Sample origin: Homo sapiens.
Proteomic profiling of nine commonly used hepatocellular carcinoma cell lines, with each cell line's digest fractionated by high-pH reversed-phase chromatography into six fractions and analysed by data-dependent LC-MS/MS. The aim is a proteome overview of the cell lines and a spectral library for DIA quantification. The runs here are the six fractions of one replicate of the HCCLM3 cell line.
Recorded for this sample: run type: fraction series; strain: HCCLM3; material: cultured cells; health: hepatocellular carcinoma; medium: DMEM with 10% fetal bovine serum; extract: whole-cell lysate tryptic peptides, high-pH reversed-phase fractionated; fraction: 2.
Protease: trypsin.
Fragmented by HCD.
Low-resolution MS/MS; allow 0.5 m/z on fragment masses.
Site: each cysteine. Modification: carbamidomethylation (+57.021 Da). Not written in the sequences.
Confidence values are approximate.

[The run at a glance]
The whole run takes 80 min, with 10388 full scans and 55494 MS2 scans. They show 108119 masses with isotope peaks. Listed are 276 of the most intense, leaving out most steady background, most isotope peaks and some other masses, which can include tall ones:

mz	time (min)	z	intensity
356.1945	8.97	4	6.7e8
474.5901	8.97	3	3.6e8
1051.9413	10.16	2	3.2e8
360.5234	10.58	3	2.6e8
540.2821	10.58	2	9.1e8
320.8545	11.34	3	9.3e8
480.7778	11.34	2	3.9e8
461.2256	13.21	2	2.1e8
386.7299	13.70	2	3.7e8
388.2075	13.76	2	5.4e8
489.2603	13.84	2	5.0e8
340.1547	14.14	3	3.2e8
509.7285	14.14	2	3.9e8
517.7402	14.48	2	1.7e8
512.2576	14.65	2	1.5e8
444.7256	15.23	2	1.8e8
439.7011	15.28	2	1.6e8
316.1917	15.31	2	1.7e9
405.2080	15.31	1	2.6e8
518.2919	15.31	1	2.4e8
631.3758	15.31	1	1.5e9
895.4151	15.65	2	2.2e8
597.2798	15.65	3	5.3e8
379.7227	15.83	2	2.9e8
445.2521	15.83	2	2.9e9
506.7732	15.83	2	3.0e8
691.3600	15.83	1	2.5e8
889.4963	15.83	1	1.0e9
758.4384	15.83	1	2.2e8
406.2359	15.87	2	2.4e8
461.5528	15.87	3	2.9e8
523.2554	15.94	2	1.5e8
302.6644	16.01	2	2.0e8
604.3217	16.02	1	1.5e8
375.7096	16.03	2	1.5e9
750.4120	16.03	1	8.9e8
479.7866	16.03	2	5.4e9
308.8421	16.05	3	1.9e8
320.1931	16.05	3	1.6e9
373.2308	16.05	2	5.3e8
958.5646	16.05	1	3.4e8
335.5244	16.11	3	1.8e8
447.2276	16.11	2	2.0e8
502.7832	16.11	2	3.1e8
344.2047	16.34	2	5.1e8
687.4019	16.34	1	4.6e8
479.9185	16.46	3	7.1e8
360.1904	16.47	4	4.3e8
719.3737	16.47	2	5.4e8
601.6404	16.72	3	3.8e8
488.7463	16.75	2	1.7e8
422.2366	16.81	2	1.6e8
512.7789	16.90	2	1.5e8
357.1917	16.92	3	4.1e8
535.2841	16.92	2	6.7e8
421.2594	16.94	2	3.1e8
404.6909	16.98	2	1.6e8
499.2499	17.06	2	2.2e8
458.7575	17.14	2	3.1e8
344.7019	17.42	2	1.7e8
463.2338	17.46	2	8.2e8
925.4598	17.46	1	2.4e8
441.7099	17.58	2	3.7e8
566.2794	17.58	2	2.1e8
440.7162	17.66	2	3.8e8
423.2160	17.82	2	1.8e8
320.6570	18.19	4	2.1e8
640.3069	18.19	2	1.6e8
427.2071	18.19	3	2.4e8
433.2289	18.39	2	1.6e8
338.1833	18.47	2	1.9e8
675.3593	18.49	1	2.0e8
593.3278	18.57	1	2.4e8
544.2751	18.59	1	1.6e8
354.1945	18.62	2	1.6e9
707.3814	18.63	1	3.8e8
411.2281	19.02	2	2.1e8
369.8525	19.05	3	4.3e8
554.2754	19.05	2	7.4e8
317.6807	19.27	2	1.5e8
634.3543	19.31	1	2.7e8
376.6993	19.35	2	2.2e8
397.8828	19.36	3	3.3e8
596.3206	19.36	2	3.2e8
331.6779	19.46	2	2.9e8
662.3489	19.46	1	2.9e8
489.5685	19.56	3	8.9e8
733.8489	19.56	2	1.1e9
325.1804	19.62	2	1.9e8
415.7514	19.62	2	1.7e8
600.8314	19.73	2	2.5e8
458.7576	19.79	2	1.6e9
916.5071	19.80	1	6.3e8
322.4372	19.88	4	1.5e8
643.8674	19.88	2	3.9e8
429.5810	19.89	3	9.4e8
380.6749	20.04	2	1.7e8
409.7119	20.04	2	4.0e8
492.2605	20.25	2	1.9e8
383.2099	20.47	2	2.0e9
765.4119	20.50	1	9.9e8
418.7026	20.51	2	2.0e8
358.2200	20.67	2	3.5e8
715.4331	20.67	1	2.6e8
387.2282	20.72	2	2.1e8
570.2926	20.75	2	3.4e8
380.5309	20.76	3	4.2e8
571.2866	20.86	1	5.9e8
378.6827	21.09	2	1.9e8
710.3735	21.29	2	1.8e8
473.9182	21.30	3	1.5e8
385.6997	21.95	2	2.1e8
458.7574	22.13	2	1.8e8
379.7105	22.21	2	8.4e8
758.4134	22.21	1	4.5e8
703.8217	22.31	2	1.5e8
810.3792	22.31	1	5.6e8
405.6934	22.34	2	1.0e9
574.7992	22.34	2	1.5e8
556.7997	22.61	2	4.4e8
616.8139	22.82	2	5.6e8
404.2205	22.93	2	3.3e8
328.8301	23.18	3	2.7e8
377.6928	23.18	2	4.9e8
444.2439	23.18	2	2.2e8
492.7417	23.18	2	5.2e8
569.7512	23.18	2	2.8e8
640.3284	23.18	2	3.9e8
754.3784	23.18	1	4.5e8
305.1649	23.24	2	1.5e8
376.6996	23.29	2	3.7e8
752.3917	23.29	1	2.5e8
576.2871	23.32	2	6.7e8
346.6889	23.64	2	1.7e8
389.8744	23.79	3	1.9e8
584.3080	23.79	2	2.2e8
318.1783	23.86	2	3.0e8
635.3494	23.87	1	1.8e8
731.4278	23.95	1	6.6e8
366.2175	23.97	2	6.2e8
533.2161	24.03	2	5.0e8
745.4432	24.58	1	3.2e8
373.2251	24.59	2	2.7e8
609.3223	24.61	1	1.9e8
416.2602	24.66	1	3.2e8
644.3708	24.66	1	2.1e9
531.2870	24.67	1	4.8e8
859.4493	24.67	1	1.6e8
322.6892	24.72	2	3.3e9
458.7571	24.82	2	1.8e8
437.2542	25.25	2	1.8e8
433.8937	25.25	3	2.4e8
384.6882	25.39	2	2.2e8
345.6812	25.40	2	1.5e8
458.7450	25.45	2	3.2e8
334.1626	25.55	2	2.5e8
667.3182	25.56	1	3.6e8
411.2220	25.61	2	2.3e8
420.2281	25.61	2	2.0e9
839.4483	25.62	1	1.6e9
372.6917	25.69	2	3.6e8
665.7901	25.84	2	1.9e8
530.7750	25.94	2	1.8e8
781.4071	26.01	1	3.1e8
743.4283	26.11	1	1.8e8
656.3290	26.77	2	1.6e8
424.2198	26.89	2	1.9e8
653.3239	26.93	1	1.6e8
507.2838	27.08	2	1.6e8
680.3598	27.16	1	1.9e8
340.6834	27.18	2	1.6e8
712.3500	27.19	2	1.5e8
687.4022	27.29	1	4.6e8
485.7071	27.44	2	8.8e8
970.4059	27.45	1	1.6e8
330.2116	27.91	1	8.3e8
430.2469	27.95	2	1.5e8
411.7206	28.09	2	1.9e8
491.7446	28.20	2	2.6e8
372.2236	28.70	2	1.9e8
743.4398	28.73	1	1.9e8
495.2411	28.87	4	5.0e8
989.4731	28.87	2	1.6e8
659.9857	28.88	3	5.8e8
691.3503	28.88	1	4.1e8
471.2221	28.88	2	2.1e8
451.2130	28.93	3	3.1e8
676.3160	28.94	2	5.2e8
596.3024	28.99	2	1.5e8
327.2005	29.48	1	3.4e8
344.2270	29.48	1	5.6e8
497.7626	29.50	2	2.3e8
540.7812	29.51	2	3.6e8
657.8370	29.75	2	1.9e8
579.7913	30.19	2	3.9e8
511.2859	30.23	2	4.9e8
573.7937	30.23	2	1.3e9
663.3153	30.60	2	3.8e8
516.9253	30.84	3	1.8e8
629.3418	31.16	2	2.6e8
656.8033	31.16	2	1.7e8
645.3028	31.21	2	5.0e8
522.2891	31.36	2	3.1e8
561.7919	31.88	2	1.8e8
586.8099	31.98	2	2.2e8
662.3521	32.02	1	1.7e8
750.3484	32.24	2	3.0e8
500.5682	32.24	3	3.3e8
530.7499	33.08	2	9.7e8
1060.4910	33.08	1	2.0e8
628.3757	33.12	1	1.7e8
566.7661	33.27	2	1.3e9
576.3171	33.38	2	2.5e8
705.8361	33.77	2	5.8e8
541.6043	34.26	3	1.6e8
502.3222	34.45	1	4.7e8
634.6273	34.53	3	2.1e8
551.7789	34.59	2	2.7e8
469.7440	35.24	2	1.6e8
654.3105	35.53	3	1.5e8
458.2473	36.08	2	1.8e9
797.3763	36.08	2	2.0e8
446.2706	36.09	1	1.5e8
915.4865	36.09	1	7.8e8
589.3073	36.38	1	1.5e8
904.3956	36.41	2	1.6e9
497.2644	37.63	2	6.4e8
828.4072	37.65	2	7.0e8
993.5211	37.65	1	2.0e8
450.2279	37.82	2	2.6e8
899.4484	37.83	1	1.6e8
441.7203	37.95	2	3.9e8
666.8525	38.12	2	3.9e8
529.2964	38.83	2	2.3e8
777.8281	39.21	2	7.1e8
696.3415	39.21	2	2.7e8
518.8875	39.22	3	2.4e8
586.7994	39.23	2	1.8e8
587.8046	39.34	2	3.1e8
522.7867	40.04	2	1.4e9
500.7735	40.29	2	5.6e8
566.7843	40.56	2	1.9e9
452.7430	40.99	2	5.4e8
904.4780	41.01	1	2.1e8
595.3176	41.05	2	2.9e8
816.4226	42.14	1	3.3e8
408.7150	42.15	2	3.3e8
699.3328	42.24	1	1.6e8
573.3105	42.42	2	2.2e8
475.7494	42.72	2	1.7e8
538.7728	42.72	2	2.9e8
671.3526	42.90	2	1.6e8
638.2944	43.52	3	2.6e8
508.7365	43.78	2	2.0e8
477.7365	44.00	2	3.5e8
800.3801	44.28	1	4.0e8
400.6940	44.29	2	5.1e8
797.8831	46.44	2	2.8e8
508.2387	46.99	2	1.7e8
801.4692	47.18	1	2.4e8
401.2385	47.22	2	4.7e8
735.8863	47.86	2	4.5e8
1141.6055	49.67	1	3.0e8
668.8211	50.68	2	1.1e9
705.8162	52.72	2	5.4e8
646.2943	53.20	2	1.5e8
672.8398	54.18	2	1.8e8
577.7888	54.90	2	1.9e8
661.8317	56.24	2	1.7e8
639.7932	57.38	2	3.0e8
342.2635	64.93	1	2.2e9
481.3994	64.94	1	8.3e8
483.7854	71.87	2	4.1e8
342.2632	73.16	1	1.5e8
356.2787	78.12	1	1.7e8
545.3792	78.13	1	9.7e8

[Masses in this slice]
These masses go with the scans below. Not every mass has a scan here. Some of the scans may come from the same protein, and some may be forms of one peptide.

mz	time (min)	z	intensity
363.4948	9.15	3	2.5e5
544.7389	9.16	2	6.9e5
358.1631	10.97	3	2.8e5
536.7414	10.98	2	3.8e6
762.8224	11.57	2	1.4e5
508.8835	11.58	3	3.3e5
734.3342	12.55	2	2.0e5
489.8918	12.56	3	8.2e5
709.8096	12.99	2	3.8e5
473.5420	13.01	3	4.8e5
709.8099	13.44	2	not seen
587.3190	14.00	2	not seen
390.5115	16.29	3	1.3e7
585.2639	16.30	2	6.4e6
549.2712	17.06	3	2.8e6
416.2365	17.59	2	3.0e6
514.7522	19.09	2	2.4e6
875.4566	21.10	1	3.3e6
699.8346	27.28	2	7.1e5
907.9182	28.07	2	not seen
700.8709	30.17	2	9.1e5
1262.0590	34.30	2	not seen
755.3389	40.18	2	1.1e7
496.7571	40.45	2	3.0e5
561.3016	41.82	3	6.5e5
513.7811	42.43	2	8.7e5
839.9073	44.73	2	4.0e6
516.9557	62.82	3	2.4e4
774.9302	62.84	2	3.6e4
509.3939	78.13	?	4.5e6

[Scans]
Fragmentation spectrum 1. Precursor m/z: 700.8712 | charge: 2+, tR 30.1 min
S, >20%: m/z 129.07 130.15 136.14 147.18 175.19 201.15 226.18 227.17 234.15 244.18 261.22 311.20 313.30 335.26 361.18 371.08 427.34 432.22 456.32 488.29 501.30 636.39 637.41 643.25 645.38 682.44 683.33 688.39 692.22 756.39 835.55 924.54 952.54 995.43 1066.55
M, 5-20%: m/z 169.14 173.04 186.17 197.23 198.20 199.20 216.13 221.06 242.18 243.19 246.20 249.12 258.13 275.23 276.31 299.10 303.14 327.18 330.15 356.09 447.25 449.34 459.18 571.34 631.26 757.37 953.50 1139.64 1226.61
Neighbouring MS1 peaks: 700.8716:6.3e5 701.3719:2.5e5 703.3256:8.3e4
Peak assignments: y1+ at 147.18, y2+ at 234.15, y3+ at 335.26, y4+ at 449.34, y6+ at 645.38, y11++ at 636.39, b2+ at 243.19, b5+ at 643.25, b6+ at 756.39, b7++ at 427.34, b8+ at 952.54, b9+ at 1066.55, y1-H2O+ at 129.07, y2-H2O+ at 216.13, y4-NH3+ at 432.22, a10+ at 1139.64, a11+ at 1226.61, parent-H2O++ at 692.22, b6+ M+1 at 757.37, b8+ M+1 at 953.50
Best candidate: EIREDLPVNTSK [almost certain, 99%]

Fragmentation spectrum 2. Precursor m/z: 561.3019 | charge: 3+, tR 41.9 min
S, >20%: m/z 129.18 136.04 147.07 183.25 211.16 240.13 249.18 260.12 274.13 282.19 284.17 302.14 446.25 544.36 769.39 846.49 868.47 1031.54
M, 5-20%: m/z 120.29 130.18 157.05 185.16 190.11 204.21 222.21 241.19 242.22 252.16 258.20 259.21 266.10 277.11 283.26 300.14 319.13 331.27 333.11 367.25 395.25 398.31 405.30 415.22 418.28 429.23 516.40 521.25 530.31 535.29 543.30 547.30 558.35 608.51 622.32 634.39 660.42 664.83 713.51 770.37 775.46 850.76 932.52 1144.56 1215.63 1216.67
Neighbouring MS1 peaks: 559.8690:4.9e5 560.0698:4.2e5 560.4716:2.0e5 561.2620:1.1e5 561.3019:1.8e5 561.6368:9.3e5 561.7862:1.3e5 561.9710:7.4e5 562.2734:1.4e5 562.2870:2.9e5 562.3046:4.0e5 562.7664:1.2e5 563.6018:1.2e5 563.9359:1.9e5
Peak assignments: y1+ at 147.07, y3++ at 190.11, y6++ at 331.27, y11+ at 1215.63, y11++ at 608.51, y12++ at 664.83, y13++ at 713.51, b8++ at 398.31, y2-H2O+ at 260.12, b3-NH3+ at 240.13, y1-H2O+ or b3++ at 129.18, y11+ M+1 at 1216.67
Best candidate: AANPLSLQPEGKPTMK [highly likely, 85%]; something unlisted [less likely, 15%]

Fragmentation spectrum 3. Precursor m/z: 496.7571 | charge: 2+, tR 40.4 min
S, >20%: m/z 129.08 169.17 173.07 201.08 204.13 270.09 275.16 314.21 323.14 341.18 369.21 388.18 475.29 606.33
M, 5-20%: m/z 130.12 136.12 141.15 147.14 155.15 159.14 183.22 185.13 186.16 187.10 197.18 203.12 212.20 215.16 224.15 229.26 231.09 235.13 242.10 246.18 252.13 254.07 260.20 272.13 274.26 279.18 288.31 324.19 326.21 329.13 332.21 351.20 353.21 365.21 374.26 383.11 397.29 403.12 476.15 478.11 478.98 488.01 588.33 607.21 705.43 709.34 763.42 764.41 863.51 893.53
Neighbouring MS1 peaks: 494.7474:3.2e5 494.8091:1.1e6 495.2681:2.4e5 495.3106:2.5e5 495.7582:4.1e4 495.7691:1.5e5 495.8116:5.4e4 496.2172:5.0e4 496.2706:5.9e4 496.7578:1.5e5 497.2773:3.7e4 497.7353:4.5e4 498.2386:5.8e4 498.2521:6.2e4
Peak assignments: y1+ at 147.14, y2+ at 204.13, y3+ at 275.16, y4+ at 388.18, y5+ at 475.29, y6+ at 606.33, y7+ at 705.43, y7++ at 353.21, y9+ at 863.51, y1-H2O+ at 129.08, y6-H2O+ at 588.33, b3-H2O+ at 270.09, b4-H2O+ at 369.21, a2+ at 159.14, a3+ at 260.20, y5+ M+1 at 476.15, y6+ M+1 at 607.21
Best candidate: EGTVMSLAGK [almost certain, 99%]

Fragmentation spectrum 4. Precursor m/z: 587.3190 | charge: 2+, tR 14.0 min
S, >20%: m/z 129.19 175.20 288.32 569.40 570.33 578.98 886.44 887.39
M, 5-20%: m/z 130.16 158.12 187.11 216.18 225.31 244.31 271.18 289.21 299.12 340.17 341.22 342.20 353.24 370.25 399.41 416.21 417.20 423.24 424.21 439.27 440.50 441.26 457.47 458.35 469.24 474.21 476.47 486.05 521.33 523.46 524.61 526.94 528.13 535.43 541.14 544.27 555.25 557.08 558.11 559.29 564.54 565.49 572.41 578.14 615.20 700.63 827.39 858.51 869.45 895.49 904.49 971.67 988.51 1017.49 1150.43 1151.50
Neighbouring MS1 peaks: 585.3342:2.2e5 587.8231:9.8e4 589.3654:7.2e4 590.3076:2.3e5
Peak assignments: y1+ at 175.20, y2+ at 288.32, y4+ at 474.21, y8+ at 904.49, y9+ at 1017.49, b5+ at 572.41, b8+ at 886.44, y1-NH3+ at 158.12, y2-NH3+ at 271.18, y3-H2O+ at 399.41, b5-NH3+ at 555.25, b8-NH3+ at 869.45, a1+ at 129.19, a8+ at 858.51, b8+ M+1 at 887.39
Best candidate: RLNSTQGEIR [almost certain, 99%]

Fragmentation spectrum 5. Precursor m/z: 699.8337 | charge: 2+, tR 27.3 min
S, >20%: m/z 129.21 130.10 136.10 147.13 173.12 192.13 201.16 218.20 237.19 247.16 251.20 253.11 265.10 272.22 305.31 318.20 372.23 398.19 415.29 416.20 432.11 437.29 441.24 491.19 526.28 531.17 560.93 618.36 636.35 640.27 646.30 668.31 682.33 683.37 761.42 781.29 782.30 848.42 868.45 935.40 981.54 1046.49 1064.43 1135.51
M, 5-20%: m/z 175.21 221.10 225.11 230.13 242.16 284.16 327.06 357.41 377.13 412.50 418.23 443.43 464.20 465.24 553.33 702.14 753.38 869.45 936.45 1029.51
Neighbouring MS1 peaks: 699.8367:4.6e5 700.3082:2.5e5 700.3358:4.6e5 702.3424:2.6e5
Peak assignments: y1+ at 147.13, y2+ at 218.20, y3+ at 305.31, y4+ at 418.23, y6+ at 618.36, y8+ at 868.45, y10++ at 560.93, b3+ at 416.20, b4+ at 531.17, b5+ at 668.31, b6+ at 781.29, b8+ at 981.54, b8++ at 491.19, y1-H2O+ at 129.21, y7-H2O++ at 357.41, b3-H2O+ at 398.19, a2+ at 251.20, a5+ at 640.27, a6+ at 753.38, imm. Y at 136.10, y8+ M+1 at 869.45
Best candidate: DYHDHIAEISAK [almost certain, 99%]

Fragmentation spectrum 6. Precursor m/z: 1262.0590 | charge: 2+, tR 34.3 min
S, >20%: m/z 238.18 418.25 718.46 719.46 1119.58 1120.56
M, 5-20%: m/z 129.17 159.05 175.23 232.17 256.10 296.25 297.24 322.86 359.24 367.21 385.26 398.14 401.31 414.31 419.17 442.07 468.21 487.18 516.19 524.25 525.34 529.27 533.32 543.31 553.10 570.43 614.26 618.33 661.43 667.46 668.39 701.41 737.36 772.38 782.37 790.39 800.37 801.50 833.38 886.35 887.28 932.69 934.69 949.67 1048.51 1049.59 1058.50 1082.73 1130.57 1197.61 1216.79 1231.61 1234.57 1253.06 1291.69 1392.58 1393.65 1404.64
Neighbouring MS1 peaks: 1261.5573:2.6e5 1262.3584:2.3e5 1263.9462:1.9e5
Peak assignments: y1+ at 175.23, y2+ at 232.17, y3+ at 418.25, y4+ at 533.32, y5+ at 661.43, y6+ at 718.46, y7+ at 833.38, y8+ at 934.69, y9+ at 1048.51, y10+ at 1119.58, y11+ at 1234.57, y12+ at 1291.69, y13+ at 1392.58, y20++ at 1082.73, y22++ at 1197.61, b3+ at 359.24, b5+ at 543.31, b6+ at 614.26, b7+ at 800.37, b8+ at 887.28, b10+ at 1130.57, b11+ at 1231.61, y3-NH3+ at 401.31, y4-NH3+ at 516.19, y6-NH3+ at 701.41, b5-H2O+ at 525.34, b7-H2O+ at 782.37, a7+ at 772.38, imm. W at 159.05, y3+ M+1 at 419.17, y6+ M+1 at 719.46, y9+ M+1 at 1049.59, y10+ M+1 at 1120.56, y13+ M+1 at 1393.65
Best candidate: KTEPSAWSQDTGDANTN[+0.9840]GKDWGR at M+1 [highly likely, 90%]

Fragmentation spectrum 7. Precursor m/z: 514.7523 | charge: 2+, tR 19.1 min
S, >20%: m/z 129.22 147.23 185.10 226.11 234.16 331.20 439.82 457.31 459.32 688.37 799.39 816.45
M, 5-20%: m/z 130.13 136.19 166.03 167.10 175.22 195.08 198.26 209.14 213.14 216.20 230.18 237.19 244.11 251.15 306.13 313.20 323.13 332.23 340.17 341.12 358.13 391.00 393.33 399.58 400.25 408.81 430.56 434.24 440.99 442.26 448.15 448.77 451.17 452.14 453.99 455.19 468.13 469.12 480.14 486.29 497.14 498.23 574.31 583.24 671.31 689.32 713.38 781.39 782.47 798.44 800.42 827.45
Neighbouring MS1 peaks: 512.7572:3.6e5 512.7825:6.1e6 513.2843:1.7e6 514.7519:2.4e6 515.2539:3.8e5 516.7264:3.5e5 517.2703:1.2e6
Peak assignments: y1+ at 147.23, y6+ at 688.37, y7++ at 393.33, b2+ at 244.11, b3+ at 341.12, b4+ at 469.12, b5+ at 583.24, y1-H2O+ at 129.22, y3-NH3+ at 358.13, y6-NH3+ at 671.31, b2-H2O+ at 226.11, b3-H2O+ at 323.13, b4-H2O+ at 451.17, a2+ at 216.20, a3+ at 313.20, y6+ M+1 at 689.32
Best candidate: QDPQNADLK [more likely than not, 80%]; something unlisted [less likely, 20%]

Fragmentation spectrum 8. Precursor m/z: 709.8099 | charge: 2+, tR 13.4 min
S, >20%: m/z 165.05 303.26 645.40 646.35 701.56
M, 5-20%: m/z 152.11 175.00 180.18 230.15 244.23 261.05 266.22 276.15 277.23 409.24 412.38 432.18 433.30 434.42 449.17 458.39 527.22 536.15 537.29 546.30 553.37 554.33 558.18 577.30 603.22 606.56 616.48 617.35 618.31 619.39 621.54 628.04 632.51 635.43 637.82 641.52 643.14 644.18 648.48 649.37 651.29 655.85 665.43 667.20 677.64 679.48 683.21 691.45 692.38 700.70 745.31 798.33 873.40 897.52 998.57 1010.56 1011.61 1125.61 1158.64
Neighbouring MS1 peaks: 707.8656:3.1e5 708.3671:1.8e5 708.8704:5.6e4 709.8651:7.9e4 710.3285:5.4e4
Peak assignments: y1+ at 175.00, y2+ at 303.26, y4+ at 546.30, y5+ at 683.21, y6+ at 798.33, y7+ at 897.52, y8+ at 998.57, y9+ at 1158.64, b2+ at 261.05, b7+ at 873.40, y5-H2O+ at 665.43, b5-H2O+ at 603.22
Best candidate: IM[+15.9949]CTVDHQDQR [almost certain, 99%]

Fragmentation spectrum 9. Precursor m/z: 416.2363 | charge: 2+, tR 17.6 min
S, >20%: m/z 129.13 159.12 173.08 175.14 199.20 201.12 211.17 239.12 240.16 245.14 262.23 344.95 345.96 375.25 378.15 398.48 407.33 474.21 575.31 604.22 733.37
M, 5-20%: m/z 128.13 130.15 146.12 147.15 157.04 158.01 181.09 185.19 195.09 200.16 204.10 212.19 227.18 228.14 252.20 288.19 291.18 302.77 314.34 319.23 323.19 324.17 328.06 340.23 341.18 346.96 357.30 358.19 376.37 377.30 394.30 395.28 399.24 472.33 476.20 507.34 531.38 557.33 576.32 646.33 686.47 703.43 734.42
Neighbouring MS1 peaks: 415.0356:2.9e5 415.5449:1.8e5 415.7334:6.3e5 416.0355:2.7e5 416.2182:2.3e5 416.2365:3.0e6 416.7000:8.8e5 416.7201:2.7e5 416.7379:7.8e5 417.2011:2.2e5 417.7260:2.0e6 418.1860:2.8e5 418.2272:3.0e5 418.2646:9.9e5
Peak assignments: y1+ at 175.14, y2+ at 262.23, y3+ at 375.25, y4+ at 474.21, y5+ at 575.31, y5++ at 288.19, y6+ at 703.43, b3+ at 358.19, y2-NH3+ at 245.14, y5-H2O+ at 557.33, b2-H2O+ at 239.12, b2-NH3+ at 240.16, b3-H2O+ at 340.23, b3-NH3+ at 341.18, parent-H2O++ at 407.33, y3+ M+1 at 376.37, y5+ M+1 at 576.32
Best candidate: QQTVLSR [almost certain, 99%]

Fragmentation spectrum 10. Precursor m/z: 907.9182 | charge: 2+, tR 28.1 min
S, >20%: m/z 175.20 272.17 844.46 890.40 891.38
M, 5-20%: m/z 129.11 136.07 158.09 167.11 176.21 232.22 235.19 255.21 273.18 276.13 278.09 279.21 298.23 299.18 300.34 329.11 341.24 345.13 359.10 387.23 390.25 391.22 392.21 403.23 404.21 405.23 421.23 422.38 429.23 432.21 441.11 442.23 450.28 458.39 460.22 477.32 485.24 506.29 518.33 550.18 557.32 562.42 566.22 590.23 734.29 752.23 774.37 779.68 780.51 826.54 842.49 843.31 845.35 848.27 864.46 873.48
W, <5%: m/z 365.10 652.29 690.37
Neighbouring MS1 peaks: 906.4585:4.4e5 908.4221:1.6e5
Peak assignments: y1+ at 175.20, y2+ at 272.17, y3+ at 387.23, y6+ at 690.37, b5+ at 477.32, b6+ at 590.23, y2-NH3+ at 255.21, y5-H2O+ at 557.32, y7-NH3+ at 774.37, b5-NH3+ at 460.22, a6+ at 562.42, imm. Y at 136.07
Best candidate: ANGPHLYSSPTDSTDPR [highly likely, 90%]

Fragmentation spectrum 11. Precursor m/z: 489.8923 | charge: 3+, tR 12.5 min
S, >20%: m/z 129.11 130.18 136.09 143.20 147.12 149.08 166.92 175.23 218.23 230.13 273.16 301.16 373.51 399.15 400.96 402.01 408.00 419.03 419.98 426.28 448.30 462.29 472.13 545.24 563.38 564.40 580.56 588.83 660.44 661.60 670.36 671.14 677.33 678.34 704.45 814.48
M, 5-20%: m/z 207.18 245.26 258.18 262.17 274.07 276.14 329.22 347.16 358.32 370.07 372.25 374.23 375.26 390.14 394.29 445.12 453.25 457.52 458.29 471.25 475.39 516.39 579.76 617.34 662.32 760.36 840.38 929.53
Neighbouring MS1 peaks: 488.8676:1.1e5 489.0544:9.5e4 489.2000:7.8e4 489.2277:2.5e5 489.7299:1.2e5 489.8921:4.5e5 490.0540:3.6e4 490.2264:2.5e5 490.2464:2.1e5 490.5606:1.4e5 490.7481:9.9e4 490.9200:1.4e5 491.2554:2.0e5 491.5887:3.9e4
Peak assignments: y1+ at 175.23, y2+ at 262.17, y3+ at 375.26, y4+ at 462.29, y5+ at 563.38, y6+ at 677.33, y7+ at 814.48, y7++ at 408.00, y8+ at 929.53, y9++ at 545.24, y10++ at 588.83, y11++ at 670.36, b7++ at 453.25, imm. Y at 136.09, y5+ M+1 at 564.40, y6+ M+1 at 678.34
Best candidate: KYSCDHNTSLSR [almost certain, 99%]

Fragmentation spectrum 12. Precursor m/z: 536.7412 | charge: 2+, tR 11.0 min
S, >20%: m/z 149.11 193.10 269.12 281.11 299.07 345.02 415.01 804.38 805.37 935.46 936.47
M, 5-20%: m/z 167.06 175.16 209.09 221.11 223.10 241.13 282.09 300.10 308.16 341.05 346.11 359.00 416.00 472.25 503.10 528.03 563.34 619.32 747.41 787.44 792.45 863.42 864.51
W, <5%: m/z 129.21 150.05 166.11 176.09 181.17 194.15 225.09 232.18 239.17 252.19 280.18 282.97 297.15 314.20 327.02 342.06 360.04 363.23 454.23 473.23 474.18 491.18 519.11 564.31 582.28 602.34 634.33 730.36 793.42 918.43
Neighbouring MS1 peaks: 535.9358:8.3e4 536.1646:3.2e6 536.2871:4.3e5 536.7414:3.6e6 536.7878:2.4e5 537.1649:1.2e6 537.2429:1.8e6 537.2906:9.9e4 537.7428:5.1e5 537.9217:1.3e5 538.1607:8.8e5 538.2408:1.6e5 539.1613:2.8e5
Peak assignments: y1+ at 175.16, y2+ at 232.18, y3+ at 363.23, y4+ at 491.18, y5+ at 619.32, y6+ at 747.41, y7+ at 804.38, y8+ at 935.46, b2+ at 269.12, b4+ at 454.23, b5+ at 582.28, y5-NH3+ at 602.34, y6-NH3+ at 730.36, y7-NH3+ at 787.44, y8-NH3+ at 918.43, b3-H2O+ at 308.16, a2+ at 241.13, y7+ M+1 at 805.37, y8+ M+1 at 936.47
Best candidate: HMGQQQMGR [almost certain, 99%]

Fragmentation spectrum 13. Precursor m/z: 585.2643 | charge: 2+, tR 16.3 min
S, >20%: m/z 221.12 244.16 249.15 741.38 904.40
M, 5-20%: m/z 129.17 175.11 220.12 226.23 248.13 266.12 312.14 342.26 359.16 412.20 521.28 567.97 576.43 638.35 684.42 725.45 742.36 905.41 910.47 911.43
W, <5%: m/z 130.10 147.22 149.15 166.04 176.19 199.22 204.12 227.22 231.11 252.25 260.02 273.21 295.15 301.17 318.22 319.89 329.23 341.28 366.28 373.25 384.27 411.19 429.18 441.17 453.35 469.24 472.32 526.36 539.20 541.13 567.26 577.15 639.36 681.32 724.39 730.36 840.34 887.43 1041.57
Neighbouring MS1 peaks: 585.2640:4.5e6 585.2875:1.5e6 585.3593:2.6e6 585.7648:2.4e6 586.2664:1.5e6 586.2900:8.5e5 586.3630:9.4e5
Peak assignments: y1+ at 175.11, y2+ at 312.14, y3+ at 441.17, y5+ at 684.42, y6+ at 741.38, y7+ at 904.40, y8+ at 1041.57, y8++ at 521.28, b2+ at 266.12, b3+ at 429.18, y2-NH3+ at 295.15, y6-NH3+ at 724.39, y7-NH3+ at 887.43, b2-H2O+ at 248.13, b2-NH3+ at 249.15, b3-H2O+ at 411.19, b3-NH3+ at 412.20, b4-NH3+ at 469.24, b7-H2O+ at 840.34, parent-H2O++ at 576.43, y6+ M+1 at 742.36, y7+ M+1 at 905.41
Best candidate: QHYGGWEHR [almost certain, 99%]

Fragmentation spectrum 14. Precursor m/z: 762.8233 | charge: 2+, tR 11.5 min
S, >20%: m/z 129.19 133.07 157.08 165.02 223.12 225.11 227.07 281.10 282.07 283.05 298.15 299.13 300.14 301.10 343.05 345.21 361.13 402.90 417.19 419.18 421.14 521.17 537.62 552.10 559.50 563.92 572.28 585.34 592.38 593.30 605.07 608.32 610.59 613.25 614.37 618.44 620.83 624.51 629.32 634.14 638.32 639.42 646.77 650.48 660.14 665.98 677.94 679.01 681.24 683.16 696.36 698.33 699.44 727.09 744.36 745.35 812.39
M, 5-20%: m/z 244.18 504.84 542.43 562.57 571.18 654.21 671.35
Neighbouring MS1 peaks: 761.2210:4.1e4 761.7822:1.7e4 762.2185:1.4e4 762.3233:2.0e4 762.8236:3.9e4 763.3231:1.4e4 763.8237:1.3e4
Peak assignments: y3+ at 421.14, y4+ at 552.10, y6+ at 812.39, y9++ at 563.92, y10++ at 614.37, b2+ at 298.15, b5+ at 585.34, y1-H2O+ at 129.19, y2-NH3+ at 244.18, a1+ at 133.07
Best candidate: CHTGEKPYMCNK [almost certain, 98%]

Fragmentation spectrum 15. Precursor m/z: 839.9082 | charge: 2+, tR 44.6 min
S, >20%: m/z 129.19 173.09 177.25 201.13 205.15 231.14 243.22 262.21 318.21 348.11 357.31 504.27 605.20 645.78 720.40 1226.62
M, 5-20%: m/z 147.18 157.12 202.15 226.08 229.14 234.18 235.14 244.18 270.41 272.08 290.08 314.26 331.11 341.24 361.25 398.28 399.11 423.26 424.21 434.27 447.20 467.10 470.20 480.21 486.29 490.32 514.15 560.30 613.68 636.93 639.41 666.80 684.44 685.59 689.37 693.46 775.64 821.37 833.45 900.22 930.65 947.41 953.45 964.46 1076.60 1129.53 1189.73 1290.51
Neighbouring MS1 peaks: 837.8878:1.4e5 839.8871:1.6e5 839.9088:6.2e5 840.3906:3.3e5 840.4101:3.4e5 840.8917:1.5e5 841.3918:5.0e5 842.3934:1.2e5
Peak assignments: y1+ at 147.18, y2+ at 234.18, y3+ at 348.11, y4+ at 447.20, y5+ at 504.27, y6+ at 605.20, y7+ at 720.40, y8+ at 833.45, y9+ at 947.41, y10+ at 1076.60, y11+ at 1189.73, b2+ at 201.13, b5+ at 490.32, y1-H2O+ at 129.19, y3-NH3+ at 331.11, y5-H2O+ at 486.29, b4-H2O+ at 357.31, a2+ at 173.09
Best candidate: TVSSDLENIDTGVNSK [almost certain, 99%]

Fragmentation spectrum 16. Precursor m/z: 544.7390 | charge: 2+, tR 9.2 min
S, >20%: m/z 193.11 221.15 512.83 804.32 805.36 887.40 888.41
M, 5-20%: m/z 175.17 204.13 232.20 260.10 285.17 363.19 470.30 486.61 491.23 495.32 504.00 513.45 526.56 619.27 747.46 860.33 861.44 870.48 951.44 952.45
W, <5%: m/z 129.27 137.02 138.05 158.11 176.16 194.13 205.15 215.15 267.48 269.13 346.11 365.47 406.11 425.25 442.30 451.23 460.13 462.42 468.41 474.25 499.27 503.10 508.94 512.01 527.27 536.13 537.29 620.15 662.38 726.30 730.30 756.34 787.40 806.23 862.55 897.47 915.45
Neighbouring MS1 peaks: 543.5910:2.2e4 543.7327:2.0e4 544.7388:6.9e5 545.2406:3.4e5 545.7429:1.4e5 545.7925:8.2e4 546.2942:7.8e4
Against scan 12, this peptide measures about 16.00 Da heavier. The peaks in common include that scan's y1+, y2+, y3+, y4+, y5+, y6+ and y7+. Shifted by that mass: scan 12's b2+ to 285.17, b4+ to 470.30, y8+ to 951.44.
Peak assignments: y1+ at 175.17, y2+ at 232.20, y3+ at 363.19, y4+ at 491.23, y5+ at 619.27, y6+ at 747.46, y7+ at 804.32, y8+ at 951.44, b2+ at 285.17, b4+ at 470.30, b6+ at 726.30, y1-NH3+ at 158.11, y2-NH3+ at 215.15, y4-NH3+ at 474.25, y7-NH3+ at 787.40, y5+ M+1 at 620.15, y7+ M+1 at 805.36, y8+ M+1 at 952.45
Best candidate: HM[+15.9949]GQQQMGR [almost certain, 99%]

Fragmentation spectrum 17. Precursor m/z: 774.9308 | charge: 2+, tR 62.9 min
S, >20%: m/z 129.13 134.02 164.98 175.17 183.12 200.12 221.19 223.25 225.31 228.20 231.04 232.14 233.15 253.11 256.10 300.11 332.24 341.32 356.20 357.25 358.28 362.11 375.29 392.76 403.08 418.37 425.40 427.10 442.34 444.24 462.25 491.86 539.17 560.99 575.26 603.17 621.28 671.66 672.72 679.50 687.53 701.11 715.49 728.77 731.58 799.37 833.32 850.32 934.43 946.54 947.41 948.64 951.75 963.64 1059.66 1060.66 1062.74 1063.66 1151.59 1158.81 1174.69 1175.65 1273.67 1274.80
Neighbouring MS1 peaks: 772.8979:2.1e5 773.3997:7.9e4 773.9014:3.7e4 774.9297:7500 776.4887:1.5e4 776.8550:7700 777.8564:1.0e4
Peak assignments: y1+ at 175.17, y4+ at 442.34, y7+ at 799.37, y8+ at 946.54, y9+ at 1059.66, y10+ at 1174.69, y11+ at 1273.67, b3+ at 375.29, b3-H2O+ at 357.25, y8+ M+1 at 947.41, y9+ M+1 at 1060.66, y10+ M+1 at 1175.65, y11+ M+1 at 1274.80
Best candidate: KFVDIFQQTPLGR [almost certain, 99%]

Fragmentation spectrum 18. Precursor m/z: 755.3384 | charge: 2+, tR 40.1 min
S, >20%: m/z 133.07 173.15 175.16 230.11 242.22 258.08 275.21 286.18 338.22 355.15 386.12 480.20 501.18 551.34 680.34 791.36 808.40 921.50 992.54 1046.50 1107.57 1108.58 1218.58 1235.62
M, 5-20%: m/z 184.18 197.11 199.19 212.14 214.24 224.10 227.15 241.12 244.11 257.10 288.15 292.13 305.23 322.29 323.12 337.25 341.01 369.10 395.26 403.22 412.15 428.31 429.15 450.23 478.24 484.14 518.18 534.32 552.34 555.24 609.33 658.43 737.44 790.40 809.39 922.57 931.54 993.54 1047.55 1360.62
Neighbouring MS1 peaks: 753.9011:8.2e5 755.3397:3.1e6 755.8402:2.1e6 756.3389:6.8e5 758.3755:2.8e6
Peak assignments: y1+ at 175.16, y2+ at 322.29, y4+ at 480.20, y5+ at 551.34, y6+ at 680.34, y7+ at 808.40, y8+ at 921.50, y9+ at 992.54, y10+ at 1107.57, y11+ at 1235.62, b2+ at 275.21, b3+ at 403.22, b4+ at 518.18, y2-NH3+ at 305.23, y5-NH3+ at 534.32, y7-H2O+ at 790.40, y7-NH3+ at 791.36, y11-NH3+ at 1218.58, b2-H2O+ at 257.10, b2-NH3+ at 258.08, b3-NH3+ at 386.12, b4-NH3+ at 501.18, a1+ at 133.07, y5+ M+1 at 552.34, y7+ M+1 at 809.39, y8+ M+1 at 922.57, y9+ M+1 at 993.54, y10+ M+1 at 1108.58
Best candidate: CNQDALQEAGTFR [almost certain, 99%]

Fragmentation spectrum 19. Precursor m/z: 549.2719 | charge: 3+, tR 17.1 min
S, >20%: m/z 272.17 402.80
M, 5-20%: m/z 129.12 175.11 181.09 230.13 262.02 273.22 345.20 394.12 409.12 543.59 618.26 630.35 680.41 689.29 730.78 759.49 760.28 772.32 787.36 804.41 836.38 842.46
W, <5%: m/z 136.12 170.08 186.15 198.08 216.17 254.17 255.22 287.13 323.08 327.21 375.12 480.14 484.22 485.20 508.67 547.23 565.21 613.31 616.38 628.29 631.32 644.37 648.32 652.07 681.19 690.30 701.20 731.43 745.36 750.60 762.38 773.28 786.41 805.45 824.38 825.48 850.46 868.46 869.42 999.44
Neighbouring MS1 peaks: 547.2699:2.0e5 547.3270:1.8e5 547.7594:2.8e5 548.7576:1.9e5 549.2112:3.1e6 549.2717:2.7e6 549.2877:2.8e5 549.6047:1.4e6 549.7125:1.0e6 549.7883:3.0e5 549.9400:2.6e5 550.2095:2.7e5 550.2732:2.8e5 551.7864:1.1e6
Peak assignments: y1+ at 175.11, y6+ at 804.41, y6++ at 402.80, y10++ at 616.38, y11++ at 652.07, y12++ at 680.41, y14++ at 759.49, b2+ at 186.15, b3+ at 287.13, b7+ at 630.35, b9+ at 842.46, y2-H2O+ at 272.17, y5-H2O+ at 689.29, y6-H2O+ at 786.41, b4-NH3+ at 327.21, b6-H2O+ at 484.22, b7+ M+1 at 631.32, y6+ M+1 at 805.45
Best candidate: KGTGASQPDPNRFDR [almost certain, 99%]

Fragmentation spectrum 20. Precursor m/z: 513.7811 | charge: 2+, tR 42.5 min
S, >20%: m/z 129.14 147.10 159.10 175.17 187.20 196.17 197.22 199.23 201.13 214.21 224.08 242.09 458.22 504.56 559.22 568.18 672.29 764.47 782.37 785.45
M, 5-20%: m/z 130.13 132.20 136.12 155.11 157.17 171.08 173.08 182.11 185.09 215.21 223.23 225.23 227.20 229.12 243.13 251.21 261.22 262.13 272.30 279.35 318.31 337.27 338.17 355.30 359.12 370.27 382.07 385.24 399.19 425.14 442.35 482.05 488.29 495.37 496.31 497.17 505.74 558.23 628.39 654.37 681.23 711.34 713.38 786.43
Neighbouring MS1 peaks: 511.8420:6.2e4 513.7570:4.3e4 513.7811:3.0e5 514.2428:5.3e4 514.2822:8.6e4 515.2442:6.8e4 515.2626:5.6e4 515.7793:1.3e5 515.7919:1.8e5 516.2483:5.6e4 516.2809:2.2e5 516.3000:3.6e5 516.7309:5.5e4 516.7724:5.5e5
Peak assignments: y1+ at 147.10, y2+ at 262.13, y3+ at 399.19, y6+ at 785.45, b2+ at 242.09, b3+ at 370.27, b5+ at 628.39, y1-H2O+ at 129.14, b2-H2O+ at 224.08, a2+ at 214.21, y6+ M+1 at 786.43
Best candidate: KLKEEHDK [highly likely, 95%]

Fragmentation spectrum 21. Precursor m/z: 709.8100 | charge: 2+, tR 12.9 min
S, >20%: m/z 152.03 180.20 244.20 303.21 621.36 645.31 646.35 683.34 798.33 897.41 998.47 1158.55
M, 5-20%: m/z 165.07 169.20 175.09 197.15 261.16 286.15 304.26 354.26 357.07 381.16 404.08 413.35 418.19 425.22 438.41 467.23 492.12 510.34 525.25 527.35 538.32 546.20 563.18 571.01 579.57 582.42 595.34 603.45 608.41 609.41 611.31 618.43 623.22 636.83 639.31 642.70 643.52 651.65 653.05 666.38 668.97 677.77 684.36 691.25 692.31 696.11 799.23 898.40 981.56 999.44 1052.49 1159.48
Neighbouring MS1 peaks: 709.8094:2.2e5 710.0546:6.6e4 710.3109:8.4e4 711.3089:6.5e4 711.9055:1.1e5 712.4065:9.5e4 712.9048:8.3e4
Same precursor as scan 8. Recurring here: that scan's y1+, y2+, y4+, y5+, y6+, y7+, y8+ and y9+.
Peak assignments: y1+ at 175.09, y2+ at 303.21, y3+ at 418.19, y4+ at 546.20, y5+ at 683.34, y6+ at 798.33, y7+ at 897.41, y8+ at 998.47, y9+ at 1158.55, b2+ at 261.16, b5+ at 621.36, y2-NH3+ at 286.15, y5-NH3+ at 666.38, y8-NH3+ at 981.56, y5+ M+1 at 684.36, y6+ M+1 at 799.23, y7+ M+1 at 898.40, y8+ M+1 at 999.44, y9+ M+1 at 1159.48
Best candidate: IM[+15.9949]CTVDHQDQR [almost certain, 99%]

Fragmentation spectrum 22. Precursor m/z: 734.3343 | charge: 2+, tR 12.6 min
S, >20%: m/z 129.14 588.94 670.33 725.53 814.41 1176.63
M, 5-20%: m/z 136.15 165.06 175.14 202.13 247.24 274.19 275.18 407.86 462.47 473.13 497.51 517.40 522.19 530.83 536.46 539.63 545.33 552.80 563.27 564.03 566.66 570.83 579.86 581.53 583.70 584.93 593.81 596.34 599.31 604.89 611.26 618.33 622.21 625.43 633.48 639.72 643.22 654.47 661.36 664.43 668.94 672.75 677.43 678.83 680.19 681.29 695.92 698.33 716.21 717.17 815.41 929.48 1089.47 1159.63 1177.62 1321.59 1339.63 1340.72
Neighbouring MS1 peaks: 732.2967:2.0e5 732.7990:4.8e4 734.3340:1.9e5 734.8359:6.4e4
The same neutral mass as scan 11, in a different charge state and at about the same time. Recurring here: that scan's y4+, y5+, y6+, y7+, y7++, y8+, y10++ and y11++.
Peak assignments: y1+ at 175.14, y4+ at 462.47, y5+ at 563.27, y6+ at 677.43, y7+ at 814.41, y7++ at 407.86, y8+ at 929.48, y9+ at 1089.47, y10+ at 1176.63, y10++ at 588.94, y11+ at 1339.63, y11++ at 670.33, y9-H2O++ at 536.46, y10-NH3+ at 1159.63, y11-H2O+ at 1321.59, y11-H2O++ at 661.36, b2-H2O+ at 274.19, b4-NH3+ at 522.19, parent-H2O++ at 725.53, imm. Y at 136.15, y7+ M+1 at 815.41, y10+ M+1 at 1177.62, y11+ M+1 at 1340.72
Best candidate: KYSCDHNTSLSR [almost certain, 99%]

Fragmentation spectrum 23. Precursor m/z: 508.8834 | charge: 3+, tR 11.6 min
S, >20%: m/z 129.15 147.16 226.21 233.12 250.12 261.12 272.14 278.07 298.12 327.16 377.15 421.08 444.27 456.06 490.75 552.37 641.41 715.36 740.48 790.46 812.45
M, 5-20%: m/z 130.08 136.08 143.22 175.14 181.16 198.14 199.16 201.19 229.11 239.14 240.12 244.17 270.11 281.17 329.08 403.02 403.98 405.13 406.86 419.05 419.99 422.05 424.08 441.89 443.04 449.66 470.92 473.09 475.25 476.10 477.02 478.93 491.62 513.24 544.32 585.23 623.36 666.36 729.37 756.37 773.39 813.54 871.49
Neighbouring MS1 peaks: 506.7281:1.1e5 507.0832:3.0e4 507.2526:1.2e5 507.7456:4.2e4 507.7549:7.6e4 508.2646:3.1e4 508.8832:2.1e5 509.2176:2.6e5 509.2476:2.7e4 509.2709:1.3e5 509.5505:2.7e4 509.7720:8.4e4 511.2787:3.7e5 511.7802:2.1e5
Same neutral mass as scan 14, in a different charge state and at about the same time. The peaks in common include scan 14's b2+, b5+, y3+, y4+ and y6+.
Peak assignments: y1+ at 147.16, y2+ at 261.12, y3+ at 421.08, y4+ at 552.37, y5+ at 715.36, y6+ at 812.45, y6++ at 406.86, y7++ at 470.92, b2+ at 298.12, b4+ at 456.06, b5+ at 585.23, y1-H2O+ at 129.15, y2-NH3+ at 244.17, a2+ at 270.11, imm. Y at 136.08, y6+ M+1 at 813.54
Best candidate: CHTGEKPYMCNK [almost certain, 99%]

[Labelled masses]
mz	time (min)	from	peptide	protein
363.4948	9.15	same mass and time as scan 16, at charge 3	HM[+15.9949]GQQQMGR	CEMIP2
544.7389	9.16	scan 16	HM[+15.9949]GQQQMGR	CEMIP2
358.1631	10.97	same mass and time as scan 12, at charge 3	HMGQQQMGR	CEMIP2
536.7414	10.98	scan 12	HMGQQQMGR	CEMIP2
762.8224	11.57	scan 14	CHTGEKPYMCNK	ZNF888
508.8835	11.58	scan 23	CHTGEKPYMCNK	ZNF888
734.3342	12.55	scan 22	KYSCDHNTSLSR	MACF1
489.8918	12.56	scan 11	KYSCDHNTSLSR	MACF1
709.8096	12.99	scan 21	IM[+15.9949]CTVDHQDQR	RNF213
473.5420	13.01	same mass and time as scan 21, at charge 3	IM[+15.9949]CTVDHQDQR	RNF213
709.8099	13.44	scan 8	IM[+15.9949]CTVDHQDQR	RNF213
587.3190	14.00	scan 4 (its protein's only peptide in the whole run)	RLNSTQGEIR	RERE (rests on one peptide)
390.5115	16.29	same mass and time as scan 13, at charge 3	QHYGGWEHR	GANAB
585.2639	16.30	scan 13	QHYGGWEHR	GANAB
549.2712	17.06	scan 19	KGTGASQPDPNRFDR	TRPV2
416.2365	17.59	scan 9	QQTVLSR	MTUS1
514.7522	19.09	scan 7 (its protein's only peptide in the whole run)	QDPQNADLK (uncertain)	PHF21A, if the peptide is right (rests on one peptide)
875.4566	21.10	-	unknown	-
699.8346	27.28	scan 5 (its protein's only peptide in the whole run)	DYHDHIAEISAK	VPS54 (rests on one peptide)
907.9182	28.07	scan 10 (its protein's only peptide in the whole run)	ANGPHLYSSPTDSTDPR	PHF12 (rests on one peptide)
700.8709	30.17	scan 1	EIREDLPVNTSK	MTDH
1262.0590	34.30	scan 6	KTEPSAWSQDTGDANTN[+0.9840]GKDWGR at M+1	MTDH
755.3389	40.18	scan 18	CNQDALQEAGTFR	RNF213
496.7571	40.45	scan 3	EGTVMSLAGK	TOMM40
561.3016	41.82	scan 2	AANPLSLQPEGKPTMK	PLEKHH2
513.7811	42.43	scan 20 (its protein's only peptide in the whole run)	KLKEEHDK	ANKRD20A8P (rests on one peptide)
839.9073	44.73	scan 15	TVSSDLENIDTGVNSK	CCNB2
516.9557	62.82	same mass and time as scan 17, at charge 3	KFVDIFQQTPLGR	RNF213
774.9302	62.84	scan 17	KFVDIFQQTPLGR	RNF213
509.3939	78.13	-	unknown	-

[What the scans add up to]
- Scans 1 and 6: 2 peptides of Protein LYRIC (MTDH, Q86UE4). These scans cover residues 316-338 and 468-479 of its 582 residues.
- Scans 8, 17, 18 and 21: 3 peptides of E3 ubiquitin-protein ligase RNF213 (RNF213, Q63HN8). These scans cover residues 1323-1333, 3609-3621 and 3738-3750 of its 5207 residues.